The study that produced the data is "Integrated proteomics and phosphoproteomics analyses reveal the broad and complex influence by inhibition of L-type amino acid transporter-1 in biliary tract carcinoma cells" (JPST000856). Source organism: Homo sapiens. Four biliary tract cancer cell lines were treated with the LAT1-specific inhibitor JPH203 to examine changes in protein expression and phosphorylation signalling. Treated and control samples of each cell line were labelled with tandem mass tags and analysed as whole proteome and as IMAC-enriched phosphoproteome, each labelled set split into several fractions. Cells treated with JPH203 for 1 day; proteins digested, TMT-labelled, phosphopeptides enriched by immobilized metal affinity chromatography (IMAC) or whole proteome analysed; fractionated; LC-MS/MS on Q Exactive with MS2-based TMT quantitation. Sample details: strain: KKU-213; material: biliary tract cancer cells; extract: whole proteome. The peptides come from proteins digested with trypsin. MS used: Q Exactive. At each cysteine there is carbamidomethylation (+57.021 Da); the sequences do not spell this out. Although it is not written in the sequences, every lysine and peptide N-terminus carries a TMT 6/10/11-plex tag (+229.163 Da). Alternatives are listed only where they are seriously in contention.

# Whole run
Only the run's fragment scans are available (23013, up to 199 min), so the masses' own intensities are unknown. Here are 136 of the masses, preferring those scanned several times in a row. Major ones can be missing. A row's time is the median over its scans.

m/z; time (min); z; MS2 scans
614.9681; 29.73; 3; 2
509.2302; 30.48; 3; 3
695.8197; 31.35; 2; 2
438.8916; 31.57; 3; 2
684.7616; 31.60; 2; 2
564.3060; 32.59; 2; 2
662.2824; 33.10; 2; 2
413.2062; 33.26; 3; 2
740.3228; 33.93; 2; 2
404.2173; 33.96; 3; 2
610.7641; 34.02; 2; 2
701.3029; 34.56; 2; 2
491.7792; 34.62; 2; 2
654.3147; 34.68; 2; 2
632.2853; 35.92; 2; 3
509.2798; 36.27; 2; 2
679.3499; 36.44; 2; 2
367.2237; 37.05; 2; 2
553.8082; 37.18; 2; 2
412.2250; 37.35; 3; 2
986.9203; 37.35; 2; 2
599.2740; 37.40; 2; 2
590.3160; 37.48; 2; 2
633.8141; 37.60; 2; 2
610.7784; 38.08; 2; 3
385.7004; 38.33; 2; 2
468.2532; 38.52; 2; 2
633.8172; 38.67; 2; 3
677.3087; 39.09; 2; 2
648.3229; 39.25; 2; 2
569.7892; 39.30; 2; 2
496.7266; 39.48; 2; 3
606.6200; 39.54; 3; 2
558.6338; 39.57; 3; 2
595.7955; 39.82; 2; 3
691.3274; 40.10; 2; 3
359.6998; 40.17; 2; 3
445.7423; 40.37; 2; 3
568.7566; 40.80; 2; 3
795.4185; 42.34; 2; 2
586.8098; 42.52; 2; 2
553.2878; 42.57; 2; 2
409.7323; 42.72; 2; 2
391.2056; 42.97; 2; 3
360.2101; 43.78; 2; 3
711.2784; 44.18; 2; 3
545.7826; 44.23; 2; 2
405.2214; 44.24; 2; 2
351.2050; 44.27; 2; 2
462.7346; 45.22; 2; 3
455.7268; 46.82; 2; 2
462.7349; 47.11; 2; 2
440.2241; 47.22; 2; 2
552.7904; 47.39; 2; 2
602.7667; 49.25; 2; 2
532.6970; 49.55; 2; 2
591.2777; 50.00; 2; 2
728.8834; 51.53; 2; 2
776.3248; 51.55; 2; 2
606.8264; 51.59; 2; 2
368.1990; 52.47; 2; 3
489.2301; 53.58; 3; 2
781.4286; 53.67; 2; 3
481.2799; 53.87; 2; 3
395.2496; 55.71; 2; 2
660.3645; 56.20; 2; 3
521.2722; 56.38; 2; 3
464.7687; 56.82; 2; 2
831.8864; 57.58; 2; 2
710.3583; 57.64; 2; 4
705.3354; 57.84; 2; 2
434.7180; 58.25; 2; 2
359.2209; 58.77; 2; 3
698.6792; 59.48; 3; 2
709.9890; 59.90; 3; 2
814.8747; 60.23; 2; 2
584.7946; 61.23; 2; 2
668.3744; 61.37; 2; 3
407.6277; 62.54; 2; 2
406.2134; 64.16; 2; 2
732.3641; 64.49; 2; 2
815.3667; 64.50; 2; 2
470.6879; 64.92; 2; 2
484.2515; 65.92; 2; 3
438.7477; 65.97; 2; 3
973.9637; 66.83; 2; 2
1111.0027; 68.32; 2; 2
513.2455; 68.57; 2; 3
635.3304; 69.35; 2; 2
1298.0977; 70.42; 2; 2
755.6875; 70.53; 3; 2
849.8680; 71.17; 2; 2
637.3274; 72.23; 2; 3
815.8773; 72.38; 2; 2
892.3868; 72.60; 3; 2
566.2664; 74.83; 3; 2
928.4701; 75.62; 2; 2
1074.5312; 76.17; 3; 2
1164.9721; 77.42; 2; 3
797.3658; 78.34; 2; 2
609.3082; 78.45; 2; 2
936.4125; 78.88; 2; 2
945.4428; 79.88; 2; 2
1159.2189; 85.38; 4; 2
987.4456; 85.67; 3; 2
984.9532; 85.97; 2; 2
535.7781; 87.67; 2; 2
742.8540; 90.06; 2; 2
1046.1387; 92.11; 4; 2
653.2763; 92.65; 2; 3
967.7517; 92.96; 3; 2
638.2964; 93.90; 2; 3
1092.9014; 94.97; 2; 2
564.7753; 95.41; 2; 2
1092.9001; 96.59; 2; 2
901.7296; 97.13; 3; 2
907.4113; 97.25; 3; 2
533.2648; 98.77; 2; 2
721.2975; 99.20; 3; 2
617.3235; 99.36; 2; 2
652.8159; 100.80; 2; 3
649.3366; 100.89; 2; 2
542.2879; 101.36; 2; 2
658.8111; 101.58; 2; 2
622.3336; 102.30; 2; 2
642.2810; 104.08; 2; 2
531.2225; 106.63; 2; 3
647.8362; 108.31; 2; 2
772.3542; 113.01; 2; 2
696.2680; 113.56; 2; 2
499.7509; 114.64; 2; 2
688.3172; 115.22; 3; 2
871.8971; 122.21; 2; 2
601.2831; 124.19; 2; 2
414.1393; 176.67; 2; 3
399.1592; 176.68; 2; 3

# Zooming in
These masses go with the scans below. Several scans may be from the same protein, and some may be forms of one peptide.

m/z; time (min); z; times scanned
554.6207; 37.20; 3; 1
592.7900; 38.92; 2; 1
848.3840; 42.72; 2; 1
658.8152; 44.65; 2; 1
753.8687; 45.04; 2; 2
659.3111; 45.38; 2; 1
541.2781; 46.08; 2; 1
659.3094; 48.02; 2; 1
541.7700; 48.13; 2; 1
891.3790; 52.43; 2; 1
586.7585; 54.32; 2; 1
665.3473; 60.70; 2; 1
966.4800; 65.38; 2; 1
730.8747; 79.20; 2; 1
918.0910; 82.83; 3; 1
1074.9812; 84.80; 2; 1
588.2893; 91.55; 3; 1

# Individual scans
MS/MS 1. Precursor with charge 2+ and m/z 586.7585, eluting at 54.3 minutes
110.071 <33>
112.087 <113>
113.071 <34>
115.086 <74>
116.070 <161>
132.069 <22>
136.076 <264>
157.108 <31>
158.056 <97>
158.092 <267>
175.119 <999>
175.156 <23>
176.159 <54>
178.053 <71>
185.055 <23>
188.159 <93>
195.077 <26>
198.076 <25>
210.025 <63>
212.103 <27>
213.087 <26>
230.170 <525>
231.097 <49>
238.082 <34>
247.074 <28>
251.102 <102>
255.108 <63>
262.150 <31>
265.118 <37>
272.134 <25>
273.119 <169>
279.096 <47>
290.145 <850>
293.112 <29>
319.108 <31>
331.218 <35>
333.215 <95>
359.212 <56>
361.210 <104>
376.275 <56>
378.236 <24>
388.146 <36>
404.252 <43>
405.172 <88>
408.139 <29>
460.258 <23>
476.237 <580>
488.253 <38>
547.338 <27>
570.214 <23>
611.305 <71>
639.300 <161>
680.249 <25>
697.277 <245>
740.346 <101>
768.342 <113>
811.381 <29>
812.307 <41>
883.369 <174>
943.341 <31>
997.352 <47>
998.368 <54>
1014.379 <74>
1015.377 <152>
Plausible peptides:
1. MDYEDDR (0.99)
From: Matrin-3 (MATR3, P43243)
Peak identities: immonium R-NH3 (112.087), immonium Y (136.076), y1-H2O+ (157.108), y1-NH3+ (158.092), y1+ (175.119), cleaved tag (230.170), int. DY-CO (251.102), int. YE-CO (265.118), y2-H2O+ (272.134), y2-NH3+ (273.119), int. DY (279.096), y2+ (290.145), int. YE (293.112), a1+ (333.215), b1+ (361.210), y3-NH3+ (388.146), y3+ (405.172), int. DYE (408.139), b2+ (476.237), a3+ (611.305), b3+ (639.300), y5-NH3+ (680.249), y5+ (697.277), a4+ (740.346), b4+ (768.342), y6+ (812.307), b5+ (883.369)

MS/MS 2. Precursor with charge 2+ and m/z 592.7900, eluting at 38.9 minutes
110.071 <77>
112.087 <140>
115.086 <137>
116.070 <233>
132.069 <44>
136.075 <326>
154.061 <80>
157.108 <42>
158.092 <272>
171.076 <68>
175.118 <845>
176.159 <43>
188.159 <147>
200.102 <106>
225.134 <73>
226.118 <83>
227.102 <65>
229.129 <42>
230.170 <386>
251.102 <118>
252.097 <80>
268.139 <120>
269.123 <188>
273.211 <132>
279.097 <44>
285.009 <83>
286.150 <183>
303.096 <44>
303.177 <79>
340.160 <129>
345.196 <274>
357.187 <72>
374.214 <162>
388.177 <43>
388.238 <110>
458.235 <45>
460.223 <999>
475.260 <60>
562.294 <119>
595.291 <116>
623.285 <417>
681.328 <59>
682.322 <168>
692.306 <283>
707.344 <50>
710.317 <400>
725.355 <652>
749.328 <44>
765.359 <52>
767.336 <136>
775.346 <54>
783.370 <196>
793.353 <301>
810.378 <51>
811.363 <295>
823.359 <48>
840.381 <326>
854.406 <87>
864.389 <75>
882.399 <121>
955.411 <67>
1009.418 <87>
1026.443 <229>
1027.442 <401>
Plausible peptides:
1. DDYSTAQR (0.99)
From: PCI domain-containing protein 2 (PCID2, Q5JVF3)
Peak identities: immonium R-NH3 (112.087), immonium Y (136.075), y1-H2O+ (157.108), y1-NH3+ (158.092), y1+ (175.118), int. AQ (200.102), y4-H2O++ (229.129), cleaved tag (230.170), int. YS (251.102), int. DY (279.097), y2-NH3+ (286.150), y2+ (303.177), b1+ (345.196), y3-NH3+ (357.187), y3+ (374.214), y4-NH3+ (458.235), b2+ (460.223), y4+ (475.260), y5+ (562.294), a3+ (595.291), b3+ (623.285), a4+ (682.322), b4-H2O+ (692.306), y6-H2O+ (707.344), b4+ (710.317), y6+ (725.355), a5+ (783.370), b5-H2O+ (793.353), b5+ (811.363), y7-NH3+ (823.359), y7+ (840.381), a6+ (854.406), b6-H2O+ (864.389), b6+ (882.399)

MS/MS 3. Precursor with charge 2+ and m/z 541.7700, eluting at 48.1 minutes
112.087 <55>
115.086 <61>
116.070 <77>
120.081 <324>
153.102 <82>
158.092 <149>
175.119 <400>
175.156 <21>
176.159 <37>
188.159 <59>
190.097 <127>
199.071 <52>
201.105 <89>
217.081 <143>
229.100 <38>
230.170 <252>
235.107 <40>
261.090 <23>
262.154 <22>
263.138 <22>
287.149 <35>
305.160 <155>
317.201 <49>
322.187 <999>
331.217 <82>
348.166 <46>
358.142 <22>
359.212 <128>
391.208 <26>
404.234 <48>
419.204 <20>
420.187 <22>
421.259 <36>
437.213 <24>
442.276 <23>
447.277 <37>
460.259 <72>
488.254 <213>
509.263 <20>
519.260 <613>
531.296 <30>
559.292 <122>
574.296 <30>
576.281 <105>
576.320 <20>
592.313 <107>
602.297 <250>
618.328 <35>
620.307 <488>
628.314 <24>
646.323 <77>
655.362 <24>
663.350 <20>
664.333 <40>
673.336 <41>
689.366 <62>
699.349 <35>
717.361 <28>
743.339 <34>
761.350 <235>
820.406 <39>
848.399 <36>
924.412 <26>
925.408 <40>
Plausible peptides:
1. EEASN(+0.98)FR (0.99)
From: Proteasome subunit alpha type-3 (PSMA3, P25788)
Peak identities: immonium R-NH3 (112.087), immonium F (120.081), y1-NH3+ (158.092), y1+ (175.119), cleaved tag (230.170), y2-NH3+ (305.160), y2+ (322.187), a1+ (331.217), b1+ (359.212), y3-H2O+ (419.204), y3-NH3+ (420.187), y3+ (437.213), a2+ (460.259), b2+ (488.254), a3+ (531.296), b3+ (559.292), a4+ (618.328), b4-H2O+ (628.314), b4+ (646.323), b5-H2O+ (743.339), b5+ (761.350)

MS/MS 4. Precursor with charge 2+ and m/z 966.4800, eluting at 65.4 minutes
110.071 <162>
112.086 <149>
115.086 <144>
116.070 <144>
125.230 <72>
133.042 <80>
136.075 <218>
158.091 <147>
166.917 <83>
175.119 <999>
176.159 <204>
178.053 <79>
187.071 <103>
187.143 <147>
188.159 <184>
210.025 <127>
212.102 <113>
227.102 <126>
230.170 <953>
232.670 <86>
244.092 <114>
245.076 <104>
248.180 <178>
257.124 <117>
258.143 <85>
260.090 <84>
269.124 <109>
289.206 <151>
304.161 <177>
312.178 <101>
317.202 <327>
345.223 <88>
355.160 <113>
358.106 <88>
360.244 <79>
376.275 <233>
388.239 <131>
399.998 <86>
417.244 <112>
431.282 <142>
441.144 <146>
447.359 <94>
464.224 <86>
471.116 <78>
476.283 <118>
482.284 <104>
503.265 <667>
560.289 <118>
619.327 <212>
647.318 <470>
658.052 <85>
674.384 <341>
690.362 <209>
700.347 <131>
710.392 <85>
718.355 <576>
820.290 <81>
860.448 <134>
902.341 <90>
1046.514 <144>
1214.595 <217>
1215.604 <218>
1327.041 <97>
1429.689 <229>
Plausible peptides:
1. SADGSAPAGEGEGVTLQ(+0.98)R (0.99)
From: Large neutral amino acids transporter small subunit 1 (SLC7A5, Q01650)
Peak identities: immonium R-NH3 (112.086), y1-NH3+ (158.091), y1+ (175.119), int. AD (187.071), cleaved tag (230.170), int. ADG (244.092), int. GVT (258.143), int. DGS (260.090), a1+ (289.206), y2+ (304.161), b1+ (317.202), int. PAGE (355.160), a2+ (360.244), b2+ (388.239), y3+ (417.244), b3+ (503.265), b4+ (560.289), a5+ (619.327), b5+ (647.318), y6+ (674.384), a6+ (690.362), b6-H2O+ (700.347), b6+ (718.355), y8+ (860.448), y10+ (1046.514), y12+ (1214.595), y12+ isotope (1215.604), y15+ (1429.689)

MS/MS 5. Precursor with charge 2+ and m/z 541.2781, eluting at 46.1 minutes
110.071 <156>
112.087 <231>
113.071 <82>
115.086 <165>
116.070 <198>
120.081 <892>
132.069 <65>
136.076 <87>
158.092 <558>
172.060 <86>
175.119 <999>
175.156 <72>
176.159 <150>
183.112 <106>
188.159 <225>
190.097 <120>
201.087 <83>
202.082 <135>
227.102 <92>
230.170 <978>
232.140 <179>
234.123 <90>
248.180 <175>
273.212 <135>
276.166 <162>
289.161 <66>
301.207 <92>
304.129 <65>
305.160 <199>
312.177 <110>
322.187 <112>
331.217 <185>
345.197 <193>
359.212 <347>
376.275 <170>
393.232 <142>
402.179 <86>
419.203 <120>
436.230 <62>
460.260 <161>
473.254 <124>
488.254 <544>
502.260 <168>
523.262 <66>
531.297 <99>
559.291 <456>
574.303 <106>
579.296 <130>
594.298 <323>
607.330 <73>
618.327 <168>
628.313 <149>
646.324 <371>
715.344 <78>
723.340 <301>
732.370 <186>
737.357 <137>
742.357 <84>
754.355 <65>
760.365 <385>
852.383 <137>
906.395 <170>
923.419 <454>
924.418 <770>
Compared with scan 3, this peptide measures about 0.98 Da lighter. Shared peaks include scan 3's b1+, b2+, b3+, b4+, y1+ and y2+. Shifted by that mass: that scan's b5+ to 760.365, y3+ to 436.230.
Plausible peptides:
1. EEASNFR (0.99)
From: Proteasome subunit alpha type-3 (PSMA3, P25788)
Peak identities: immonium R-NH3 (112.087), immonium F (120.081), y1-NH3+ (158.092), y1+ (175.119), int. EA (201.087), int. SN (202.082), cleaved tag (230.170), y2-NH3+ (305.160), y2+ (322.187), a1+ (331.217), b1+ (359.212), y3-NH3+ (419.203), y3+ (436.230), a2+ (460.260), b2+ (488.254), y4+ (523.262), a3+ (531.297), b3+ (559.291), y5+ (594.298), a4+ (618.327), b4-H2O+ (628.313), b4+ (646.324), y6+ (723.340), a5+ (732.370), b5-H2O+ (742.357), b5+ (760.365)

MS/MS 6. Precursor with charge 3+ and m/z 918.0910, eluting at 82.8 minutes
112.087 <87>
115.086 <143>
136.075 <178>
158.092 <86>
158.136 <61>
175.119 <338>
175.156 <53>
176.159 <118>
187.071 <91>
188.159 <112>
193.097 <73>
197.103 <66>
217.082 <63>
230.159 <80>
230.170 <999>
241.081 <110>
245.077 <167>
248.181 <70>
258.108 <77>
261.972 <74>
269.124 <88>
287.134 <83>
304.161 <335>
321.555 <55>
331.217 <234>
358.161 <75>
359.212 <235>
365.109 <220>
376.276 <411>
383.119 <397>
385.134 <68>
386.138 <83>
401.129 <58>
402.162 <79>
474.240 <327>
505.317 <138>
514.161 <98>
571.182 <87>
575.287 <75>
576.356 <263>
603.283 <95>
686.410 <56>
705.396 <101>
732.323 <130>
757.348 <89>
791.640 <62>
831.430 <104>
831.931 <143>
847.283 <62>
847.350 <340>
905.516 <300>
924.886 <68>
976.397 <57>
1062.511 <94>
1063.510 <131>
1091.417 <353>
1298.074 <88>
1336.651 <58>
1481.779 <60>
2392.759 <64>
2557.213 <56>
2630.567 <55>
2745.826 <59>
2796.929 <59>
Plausible peptides:
1. EDEEDEDLGRGEEDSLEAEK (0.99)
From: Protein jagged-2 (JAG2, Q9Y219)
Peak identities: immonium R-NH3 (112.087), cleaved tag (230.170), a1+ (331.217), int. EDL (358.161), b1+ (359.212), y1+ (376.276), b2+ (474.240), y2+ (505.317), y3+ (576.356), b3+ (603.283), y4+ (705.396), b4+ (732.323), y13++ (831.430), y13++ isotope (831.931), b5+ (847.350), y6+ (905.516), b6+ (976.397), b7+ (1091.417)

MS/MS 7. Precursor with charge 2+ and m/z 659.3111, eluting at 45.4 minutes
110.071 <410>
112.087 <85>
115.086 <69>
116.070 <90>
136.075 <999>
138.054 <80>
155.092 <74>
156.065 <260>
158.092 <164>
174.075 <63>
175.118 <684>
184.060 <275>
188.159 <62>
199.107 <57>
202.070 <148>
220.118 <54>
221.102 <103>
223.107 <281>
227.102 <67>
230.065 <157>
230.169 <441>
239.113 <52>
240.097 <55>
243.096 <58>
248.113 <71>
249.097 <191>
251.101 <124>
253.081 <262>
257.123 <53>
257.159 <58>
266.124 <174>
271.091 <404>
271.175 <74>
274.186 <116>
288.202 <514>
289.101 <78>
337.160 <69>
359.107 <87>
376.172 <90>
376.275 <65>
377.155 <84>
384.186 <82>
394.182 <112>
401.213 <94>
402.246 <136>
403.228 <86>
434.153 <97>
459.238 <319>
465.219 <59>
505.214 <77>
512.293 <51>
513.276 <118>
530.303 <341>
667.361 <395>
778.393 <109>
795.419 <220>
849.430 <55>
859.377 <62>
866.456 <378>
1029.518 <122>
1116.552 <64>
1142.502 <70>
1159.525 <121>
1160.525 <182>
Plausible peptides:
1. GGDPEDN(+0.98)DIR (0.45)
From: Mannosyl-oligosaccharide 1,2-alpha-mannosidase IB (MAN1A2, O60476), if the peptide is right
Peak identities: immonium R-NH3 (112.087), y1-NH3+ (158.092), y1+ (175.118), cleaved tag (230.169), y2-NH3+ (271.175), y2+ (288.202), y3+ (403.228), b3+ (459.238), y7+ (859.377)

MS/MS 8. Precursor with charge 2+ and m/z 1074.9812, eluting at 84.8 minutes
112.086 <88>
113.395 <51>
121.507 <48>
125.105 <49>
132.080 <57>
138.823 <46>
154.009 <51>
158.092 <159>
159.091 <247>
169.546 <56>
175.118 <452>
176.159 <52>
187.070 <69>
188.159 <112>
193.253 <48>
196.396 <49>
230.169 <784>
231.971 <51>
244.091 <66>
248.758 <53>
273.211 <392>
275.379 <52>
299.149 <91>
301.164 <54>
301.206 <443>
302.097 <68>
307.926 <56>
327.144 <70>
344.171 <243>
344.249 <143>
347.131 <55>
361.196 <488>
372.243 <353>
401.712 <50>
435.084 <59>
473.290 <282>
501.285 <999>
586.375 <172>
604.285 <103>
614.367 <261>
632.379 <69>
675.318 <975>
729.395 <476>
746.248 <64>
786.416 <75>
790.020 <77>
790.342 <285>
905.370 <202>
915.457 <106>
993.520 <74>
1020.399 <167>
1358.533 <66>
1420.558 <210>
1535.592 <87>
Plausible peptides:
1. AAEIN(+0.98)GEVDDDDAGGEWR (0.99)
From: Unconventional myosin-XVIIIa (MYO18A, Q92614)
Peak identities: immonium R-NH3 (112.086), y1-NH3+ (158.092), immonium W (159.091), y1+ (175.118), int. GE (187.070), cleaved tag (230.169), int. DAG (244.091), a1+ (273.211), b1+ (301.206), int. N(+0.98)GE (302.097), y2-NH3+ (344.171), a2+ (344.249), y2+ (361.196), b2+ (372.243), a3+ (473.290), b3+ (501.285), a4+ (586.375), y5+ (604.285), b4+ (614.367), y6+ (675.318), b5+ (729.395), b6+ (786.416), y7+ (790.342), y8+ (905.370), b7+ (915.457), y9+ (1020.399), y13+ (1420.558), y14+ (1535.592)

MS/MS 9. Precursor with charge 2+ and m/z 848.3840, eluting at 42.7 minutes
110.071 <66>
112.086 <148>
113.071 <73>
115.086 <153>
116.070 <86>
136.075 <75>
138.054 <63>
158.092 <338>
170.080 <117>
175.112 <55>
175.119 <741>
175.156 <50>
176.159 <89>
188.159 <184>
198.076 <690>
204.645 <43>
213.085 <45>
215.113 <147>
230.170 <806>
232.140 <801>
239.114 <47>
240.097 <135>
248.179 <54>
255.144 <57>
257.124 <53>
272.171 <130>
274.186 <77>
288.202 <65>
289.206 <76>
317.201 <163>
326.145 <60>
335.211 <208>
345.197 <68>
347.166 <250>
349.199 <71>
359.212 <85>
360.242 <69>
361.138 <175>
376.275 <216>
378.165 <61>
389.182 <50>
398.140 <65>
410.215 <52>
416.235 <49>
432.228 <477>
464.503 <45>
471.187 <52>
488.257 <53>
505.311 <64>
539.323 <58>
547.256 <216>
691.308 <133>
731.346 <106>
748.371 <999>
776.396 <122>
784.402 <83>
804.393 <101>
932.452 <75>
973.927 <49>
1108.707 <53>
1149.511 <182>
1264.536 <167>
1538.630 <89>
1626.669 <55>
Plausible peptides:
1. SN(+0.98)DSGIQQSSDDGR (0.99)
From: Arf-GAP with coiled-coil, ANK repeat and PH domain-containing protein 2 (ACAP2, Q15057)
Peak identities: immonium R-NH3 (112.086), y1-NH3+ (158.092), y1+ (175.119), y2-NH3+ (215.113), cleaved tag (230.170), y2+ (232.140), a1+ (289.206), b1+ (317.201), y3+ (347.166), b2+ (432.228), b3+ (547.256), b5+ (691.308), a6+ (776.396), b6+ (804.393), b7+ (932.452), y11+ (1149.511), y12+ (1264.536)

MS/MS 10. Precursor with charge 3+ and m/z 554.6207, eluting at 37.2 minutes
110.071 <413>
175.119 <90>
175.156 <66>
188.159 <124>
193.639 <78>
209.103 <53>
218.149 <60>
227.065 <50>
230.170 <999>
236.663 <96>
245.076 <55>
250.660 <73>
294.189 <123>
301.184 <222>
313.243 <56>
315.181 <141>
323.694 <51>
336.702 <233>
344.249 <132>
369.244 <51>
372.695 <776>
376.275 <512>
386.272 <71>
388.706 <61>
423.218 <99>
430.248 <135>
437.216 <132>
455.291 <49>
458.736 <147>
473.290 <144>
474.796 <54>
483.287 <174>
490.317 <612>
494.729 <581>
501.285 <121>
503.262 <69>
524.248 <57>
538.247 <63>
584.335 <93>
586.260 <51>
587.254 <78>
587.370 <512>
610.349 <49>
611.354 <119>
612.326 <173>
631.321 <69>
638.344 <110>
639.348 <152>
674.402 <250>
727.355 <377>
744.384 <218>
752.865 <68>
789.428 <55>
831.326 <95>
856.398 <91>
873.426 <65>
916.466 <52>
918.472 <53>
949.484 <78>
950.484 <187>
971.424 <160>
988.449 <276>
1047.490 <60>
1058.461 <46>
Plausible peptides:
1. RNEDEDSPNK (0.99)
From: Large ribosomal subunit protein eL31 (RPL31, P62899)
Peak identities: b1++ (193.639), int. ED-H2O (227.065), cleaved tag (230.170), int. ED (245.076), b2++ (250.660), y3++ (294.189), b3++ (315.181), b4++ (372.695), y1+ (376.275), b1+ (386.272), b5++ (437.216), y2-NH3+ (473.290), b2-NH3+ (483.287), y2+ (490.317), b6++ (494.729), b7++ (538.247), y3+ (587.370), b3-NH3+ (612.326), y4+ (674.402), b4-NH3+ (727.355), b4+ (744.384), y5+ (789.428), b5-NH3+ (856.398), b5+ (873.426), y6+ (918.472), b6-NH3+ (971.424), b6+ (988.449), b7-NH3+ (1058.461)

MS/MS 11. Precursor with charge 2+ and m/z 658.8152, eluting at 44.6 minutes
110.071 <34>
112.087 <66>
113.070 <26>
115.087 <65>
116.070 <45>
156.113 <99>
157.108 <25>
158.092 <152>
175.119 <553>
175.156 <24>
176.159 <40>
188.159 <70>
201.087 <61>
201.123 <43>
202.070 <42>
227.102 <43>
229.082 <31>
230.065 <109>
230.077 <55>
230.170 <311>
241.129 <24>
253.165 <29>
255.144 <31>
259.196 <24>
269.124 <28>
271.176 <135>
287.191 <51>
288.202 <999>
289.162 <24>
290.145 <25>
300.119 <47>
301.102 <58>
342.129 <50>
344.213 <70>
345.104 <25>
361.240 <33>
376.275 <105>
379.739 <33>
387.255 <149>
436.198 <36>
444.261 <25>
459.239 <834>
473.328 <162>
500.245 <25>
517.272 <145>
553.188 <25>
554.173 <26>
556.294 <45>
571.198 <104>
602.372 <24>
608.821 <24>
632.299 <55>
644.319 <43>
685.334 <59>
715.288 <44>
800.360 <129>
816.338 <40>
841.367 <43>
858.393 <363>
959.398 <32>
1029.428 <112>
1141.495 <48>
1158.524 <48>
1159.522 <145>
Plausible peptides:
1. GGDPEDNDIR (0.99)
From: Mannosyl-oligosaccharide 1,2-alpha-mannosidase IB (MAN1A2, O60476)
Peak identities: immonium R-NH3 (112.087), y1-H2O+ (157.108), y1-NH3+ (158.092), y1+ (175.119), int. PE (227.102), int. DN (230.077), cleaved tag (230.170), a1+ (259.196), y2-NH3+ (271.176), b1+ (287.191), y2+ (288.202), int. DPE (342.129), b2+ (344.213), int. DND (345.104), b3+ (459.239), y4-NH3+ (500.245), y4+ (517.272), b4+ (556.294), int. PEDND (571.198), y5+ (632.299), b5+ (685.334), b6+ (800.360), y7-NH3+ (841.367), y7+ (858.393), b8+ (1029.428)

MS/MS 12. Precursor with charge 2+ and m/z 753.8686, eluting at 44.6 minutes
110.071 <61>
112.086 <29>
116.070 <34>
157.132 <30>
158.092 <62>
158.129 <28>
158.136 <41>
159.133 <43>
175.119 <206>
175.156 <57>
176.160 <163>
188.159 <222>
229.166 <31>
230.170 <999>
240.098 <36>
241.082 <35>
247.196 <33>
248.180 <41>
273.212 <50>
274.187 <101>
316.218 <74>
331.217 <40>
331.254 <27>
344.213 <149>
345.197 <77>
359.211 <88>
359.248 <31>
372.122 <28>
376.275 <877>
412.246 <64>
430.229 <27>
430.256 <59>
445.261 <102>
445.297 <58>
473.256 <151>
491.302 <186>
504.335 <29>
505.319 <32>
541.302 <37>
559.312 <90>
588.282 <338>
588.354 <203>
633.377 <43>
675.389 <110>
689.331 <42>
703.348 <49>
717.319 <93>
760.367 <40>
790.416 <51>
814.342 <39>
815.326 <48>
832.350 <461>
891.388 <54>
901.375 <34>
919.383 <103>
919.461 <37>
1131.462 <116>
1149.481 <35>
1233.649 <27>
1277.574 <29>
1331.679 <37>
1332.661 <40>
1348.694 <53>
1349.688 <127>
Plausible peptides:
1. NEDEDSPN(+0.98)K (0.99)
From: Large ribosomal subunit protein eL31 (RPL31, P62899)
Peak identities: cleaved tag (230.170), a1+ (316.218), b1+ (344.213), y1-NH3+ (359.248), y1+ (376.275), a2+ (445.261), b2+ (473.256), y2+ (491.302), b3+ (588.282), y3+ (588.354), y4+ (675.389), a4+ (689.331), b4+ (717.319), y5+ (790.416), b5-H2O+ (814.342), b5-NH3+ (815.326), b5+ (832.350), a6+ (891.388), b6-H2O+ (901.375), b6+ (919.383), y6+ (919.461), b8+ (1131.462)

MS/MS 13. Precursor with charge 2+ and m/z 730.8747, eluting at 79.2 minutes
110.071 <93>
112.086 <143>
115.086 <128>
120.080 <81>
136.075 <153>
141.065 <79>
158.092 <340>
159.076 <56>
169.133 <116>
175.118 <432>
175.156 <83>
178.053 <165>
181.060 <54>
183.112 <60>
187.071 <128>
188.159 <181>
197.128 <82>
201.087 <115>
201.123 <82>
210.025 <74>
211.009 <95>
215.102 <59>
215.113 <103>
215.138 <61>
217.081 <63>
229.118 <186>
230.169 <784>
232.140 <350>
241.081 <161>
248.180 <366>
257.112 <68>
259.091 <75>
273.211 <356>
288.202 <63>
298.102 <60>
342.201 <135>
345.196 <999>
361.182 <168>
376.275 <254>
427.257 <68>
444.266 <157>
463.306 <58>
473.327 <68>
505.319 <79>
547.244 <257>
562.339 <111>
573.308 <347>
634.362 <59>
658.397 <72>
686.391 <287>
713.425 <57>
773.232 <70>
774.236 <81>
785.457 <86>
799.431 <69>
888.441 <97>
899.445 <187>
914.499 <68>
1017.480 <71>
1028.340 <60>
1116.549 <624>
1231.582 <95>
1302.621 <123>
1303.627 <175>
Plausible peptides:
1. DVELTS(+79.97)MK (0.20)
2. DVELT(+79.97)SMK (0.15)
Localization is not certain.
From: E3 ubiquitin-protein ligase CCNB1IP1 (CCNB1IP1, Q9NPC3), if the peptide is right
Peak identities (top candidate): cleaved tag (230.169), int. VEL (342.201), b1+ (345.196), y1+ (376.275), b2+ (444.266), b3+ (573.308), a4+ (658.397), b4+ (686.391), y5+ (888.441), y6+ (1017.480), y7+ (1116.549)

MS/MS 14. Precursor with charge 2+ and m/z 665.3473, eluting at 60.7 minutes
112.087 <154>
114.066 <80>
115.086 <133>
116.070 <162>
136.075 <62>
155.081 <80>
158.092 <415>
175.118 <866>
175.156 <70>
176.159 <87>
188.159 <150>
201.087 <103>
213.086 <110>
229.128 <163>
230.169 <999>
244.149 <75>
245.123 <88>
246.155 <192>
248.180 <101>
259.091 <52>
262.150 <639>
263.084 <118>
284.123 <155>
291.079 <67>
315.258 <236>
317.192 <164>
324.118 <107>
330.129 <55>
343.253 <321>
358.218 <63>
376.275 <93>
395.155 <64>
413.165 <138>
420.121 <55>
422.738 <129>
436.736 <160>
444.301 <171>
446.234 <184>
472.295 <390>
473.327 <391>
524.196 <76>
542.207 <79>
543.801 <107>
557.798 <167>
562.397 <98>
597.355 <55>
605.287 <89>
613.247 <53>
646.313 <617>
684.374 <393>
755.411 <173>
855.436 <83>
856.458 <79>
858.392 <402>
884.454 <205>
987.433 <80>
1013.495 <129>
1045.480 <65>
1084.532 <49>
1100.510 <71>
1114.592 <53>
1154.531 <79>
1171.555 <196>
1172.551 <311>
Plausible peptides:
1. LEPDAEEAAR (0.99)
From: Transient receptor potential cation channel subfamily M member 4 (TRPM4, Q8TD43)
Peak identities: immonium R-NH3 (112.087), y1-NH3+ (158.092), y1+ (175.118), int. AE (201.087), int. PD (213.086), y2-NH3+ (229.128), cleaved tag (230.169), y2+ (246.155), int. EE (259.091), int. PDA (284.123), a1+ (315.258), y3+ (317.192), int. AEE (330.129), b1+ (343.253), int. EPDA (413.165), a2+ (444.301), y4+ (446.234), b2+ (472.295), int. PDAEE (542.207), int. PDAEEA (613.247), y6+ (646.313), b4+ (684.374), b5+ (755.411), a6+ (856.458), y8+ (858.392), b6+ (884.454), y9+ (987.433), b7+ (1013.495), b8+ (1084.532)

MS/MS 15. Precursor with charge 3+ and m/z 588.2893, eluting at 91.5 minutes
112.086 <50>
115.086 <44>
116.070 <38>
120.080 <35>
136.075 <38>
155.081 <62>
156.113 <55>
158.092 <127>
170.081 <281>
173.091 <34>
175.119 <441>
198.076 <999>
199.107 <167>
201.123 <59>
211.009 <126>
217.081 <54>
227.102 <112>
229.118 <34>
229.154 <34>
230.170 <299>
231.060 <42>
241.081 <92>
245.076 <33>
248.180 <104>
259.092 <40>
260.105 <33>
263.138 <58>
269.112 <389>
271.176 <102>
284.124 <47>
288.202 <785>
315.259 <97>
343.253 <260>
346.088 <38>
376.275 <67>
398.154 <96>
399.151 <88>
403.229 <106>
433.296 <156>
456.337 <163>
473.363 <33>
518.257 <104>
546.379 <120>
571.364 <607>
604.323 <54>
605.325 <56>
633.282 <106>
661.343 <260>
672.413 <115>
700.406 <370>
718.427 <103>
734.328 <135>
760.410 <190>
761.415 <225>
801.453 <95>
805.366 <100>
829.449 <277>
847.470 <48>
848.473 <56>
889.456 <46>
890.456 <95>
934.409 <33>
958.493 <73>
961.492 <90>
Plausible peptides:
1. LLDEEEATDN(+0.98)DLR (0.99)
From: Programmed cell death 6-interacting protein (PDCD6IP, Q8WUM4)
Peak identities: immonium R-NH3 (112.086), int. AT-H2O (155.081), y1-NH3+ (158.092), int. AT (173.091), y1+ (175.119), int. LD-CO (201.123), int. TD (217.081), int. LD (229.118), cleaved tag (230.170), int. DN(+0.98) (231.060), int. EE-H2O (241.081), int. DE (245.076), int. EE (259.092), y2-NH3+ (271.176), y2+ (288.202), a1+ (315.259), b1+ (343.253), int. DN(+0.98)D (346.088), y3+ (403.229), b2+ (456.337), y4+ (518.257), b3+ (571.364), y5+ (633.282), a4+ (672.413), b4+ (700.406), y6+ (734.328), a5+ (801.453), y7+ (805.366), b5+ (829.449), y8+ (934.409), b6+ (958.493)

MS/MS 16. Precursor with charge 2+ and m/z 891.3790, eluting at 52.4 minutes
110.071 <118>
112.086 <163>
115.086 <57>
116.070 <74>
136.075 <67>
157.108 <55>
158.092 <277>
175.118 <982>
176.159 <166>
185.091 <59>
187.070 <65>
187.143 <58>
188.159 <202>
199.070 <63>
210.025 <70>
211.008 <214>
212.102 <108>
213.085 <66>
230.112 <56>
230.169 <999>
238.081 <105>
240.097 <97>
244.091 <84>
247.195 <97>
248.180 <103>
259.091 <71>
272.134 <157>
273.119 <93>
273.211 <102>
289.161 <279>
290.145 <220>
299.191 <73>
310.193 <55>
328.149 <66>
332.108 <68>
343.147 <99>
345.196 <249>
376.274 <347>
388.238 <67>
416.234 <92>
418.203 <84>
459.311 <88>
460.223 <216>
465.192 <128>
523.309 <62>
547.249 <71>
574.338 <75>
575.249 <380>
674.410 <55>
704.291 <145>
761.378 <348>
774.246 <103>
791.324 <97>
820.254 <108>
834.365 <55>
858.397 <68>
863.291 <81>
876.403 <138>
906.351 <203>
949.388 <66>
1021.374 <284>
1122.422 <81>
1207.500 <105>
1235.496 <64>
Plausible peptides:
1. DDDESDDTLEENR (0.99)
From: Keratinocyte-associated transmembrane protein 2 (KCT2, Q8NC54) (or a close relative)
Peak identities: immonium R-NH3 (112.086), y1-H2O+ (157.108), y1-NH3+ (158.092), y1+ (175.118), cleaved tag (230.169), int. EN (244.091), int. EE (259.091), y2-NH3+ (272.134), y2+ (289.161), int. DES (332.108), b1+ (345.196), y3+ (418.203), b2+ (460.223), y4+ (547.249), b3+ (575.249), b4+ (704.291), y6+ (761.378), b5+ (791.324), y7-H2O+ (858.397), y7+ (876.403), b6+ (906.351), b7+ (1021.374), b8+ (1122.422), y10+ (1207.500), b9+ (1235.496)

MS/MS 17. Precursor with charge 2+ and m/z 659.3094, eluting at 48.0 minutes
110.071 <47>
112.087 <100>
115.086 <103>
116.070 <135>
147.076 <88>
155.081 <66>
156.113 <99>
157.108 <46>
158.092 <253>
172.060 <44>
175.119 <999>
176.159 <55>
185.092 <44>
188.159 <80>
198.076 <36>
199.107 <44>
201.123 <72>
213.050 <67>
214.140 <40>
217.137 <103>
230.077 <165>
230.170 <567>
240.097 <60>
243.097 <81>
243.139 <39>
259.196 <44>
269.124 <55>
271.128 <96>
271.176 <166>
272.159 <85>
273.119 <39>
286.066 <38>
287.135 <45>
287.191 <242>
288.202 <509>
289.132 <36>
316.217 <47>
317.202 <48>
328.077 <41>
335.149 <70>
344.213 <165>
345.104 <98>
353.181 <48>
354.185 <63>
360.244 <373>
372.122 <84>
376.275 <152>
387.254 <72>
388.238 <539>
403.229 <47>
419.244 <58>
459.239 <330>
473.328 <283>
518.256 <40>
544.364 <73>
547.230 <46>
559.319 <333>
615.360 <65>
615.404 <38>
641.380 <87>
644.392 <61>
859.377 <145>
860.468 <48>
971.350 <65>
Compared with scan 11, the neutral mass is about 0.99 Da heavier. Recurring here: that scan's b1+, b2+, b3+, y1+ and y2+. Moved by the same mass: that scan's y4+ to 518.256, y7+ to 859.377.
Plausible peptides:
1. GGDPEDN(+0.98)DIR (0.99)
From: Mannosyl-oligosaccharide 1,2-alpha-mannosidase IB (MAN1A2, O60476)
Peak identities: immonium R-NH3 (112.087), y1-H2O+ (157.108), y1-NH3+ (158.092), y1+ (175.119), cleaved tag (230.170), a1+ (259.196), y2-NH3+ (271.176), b1+ (287.191), y2+ (288.202), a2+ (316.217), b2+ (344.213), y3+ (403.229), b3+ (459.239), y4+ (518.256), y7+ (859.377)

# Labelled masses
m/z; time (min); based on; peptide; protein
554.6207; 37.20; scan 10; RNEDEDSPNK; RPL31
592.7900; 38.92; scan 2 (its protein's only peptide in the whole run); DDYSTAQR; PCID2 (rests on one peptide)
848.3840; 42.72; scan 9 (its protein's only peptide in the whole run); SN(+0.98)DSGIQQSSDDGR; ACAP2 (rests on one peptide)
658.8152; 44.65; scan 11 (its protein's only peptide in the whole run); GGDPEDNDIR; MAN1A2 (rests on one peptide)
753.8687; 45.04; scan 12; NEDEDSPN(+0.98)K; RPL31
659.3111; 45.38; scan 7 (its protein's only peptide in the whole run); GGDPEDN(+0.98)DIR (only a guess); MAN1A2, if the peptide is right (rests on one peptide)
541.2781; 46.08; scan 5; EEASNFR; PSMA3
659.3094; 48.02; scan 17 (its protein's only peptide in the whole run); GGDPEDN(+0.98)DIR; MAN1A2 (rests on one peptide)
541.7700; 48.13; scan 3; EEASN(+0.98)FR; PSMA3
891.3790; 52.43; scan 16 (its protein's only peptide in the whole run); DDDESDDTLEENR; KCT2 (or a close relative) (rests on one peptide)
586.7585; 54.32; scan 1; MDYEDDR; MATR3
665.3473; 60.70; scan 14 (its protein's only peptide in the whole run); LEPDAEEAAR; TRPM4 (rests on one peptide)
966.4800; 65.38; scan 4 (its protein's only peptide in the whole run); SADGSAPAGEGEGVTLQ(+0.98)R; SLC7A5 (rests on one peptide)
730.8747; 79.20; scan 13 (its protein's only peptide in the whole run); DVELTS(+79.97)MK (only a guess); CCNB1IP1, if the peptide is right (rests on one peptide)
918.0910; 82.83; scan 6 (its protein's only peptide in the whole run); EDEEDEDLGRGEEDSLEAEK; JAG2 (rests on one peptide)
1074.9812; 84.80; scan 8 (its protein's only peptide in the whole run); AAEIN(+0.98)GEVDDDDAGGEWR; MYO18A (rests on one peptide)
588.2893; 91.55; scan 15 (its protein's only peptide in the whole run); LLDEEEATDN(+0.98)DLR; PDCD6IP (rests on one peptide)

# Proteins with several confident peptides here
- Scans 10 and 12: 2 peptides of Large ribosomal subunit protein eL31 (RPL31, P62899). These scans cover residues 92-101 of its 125 residues.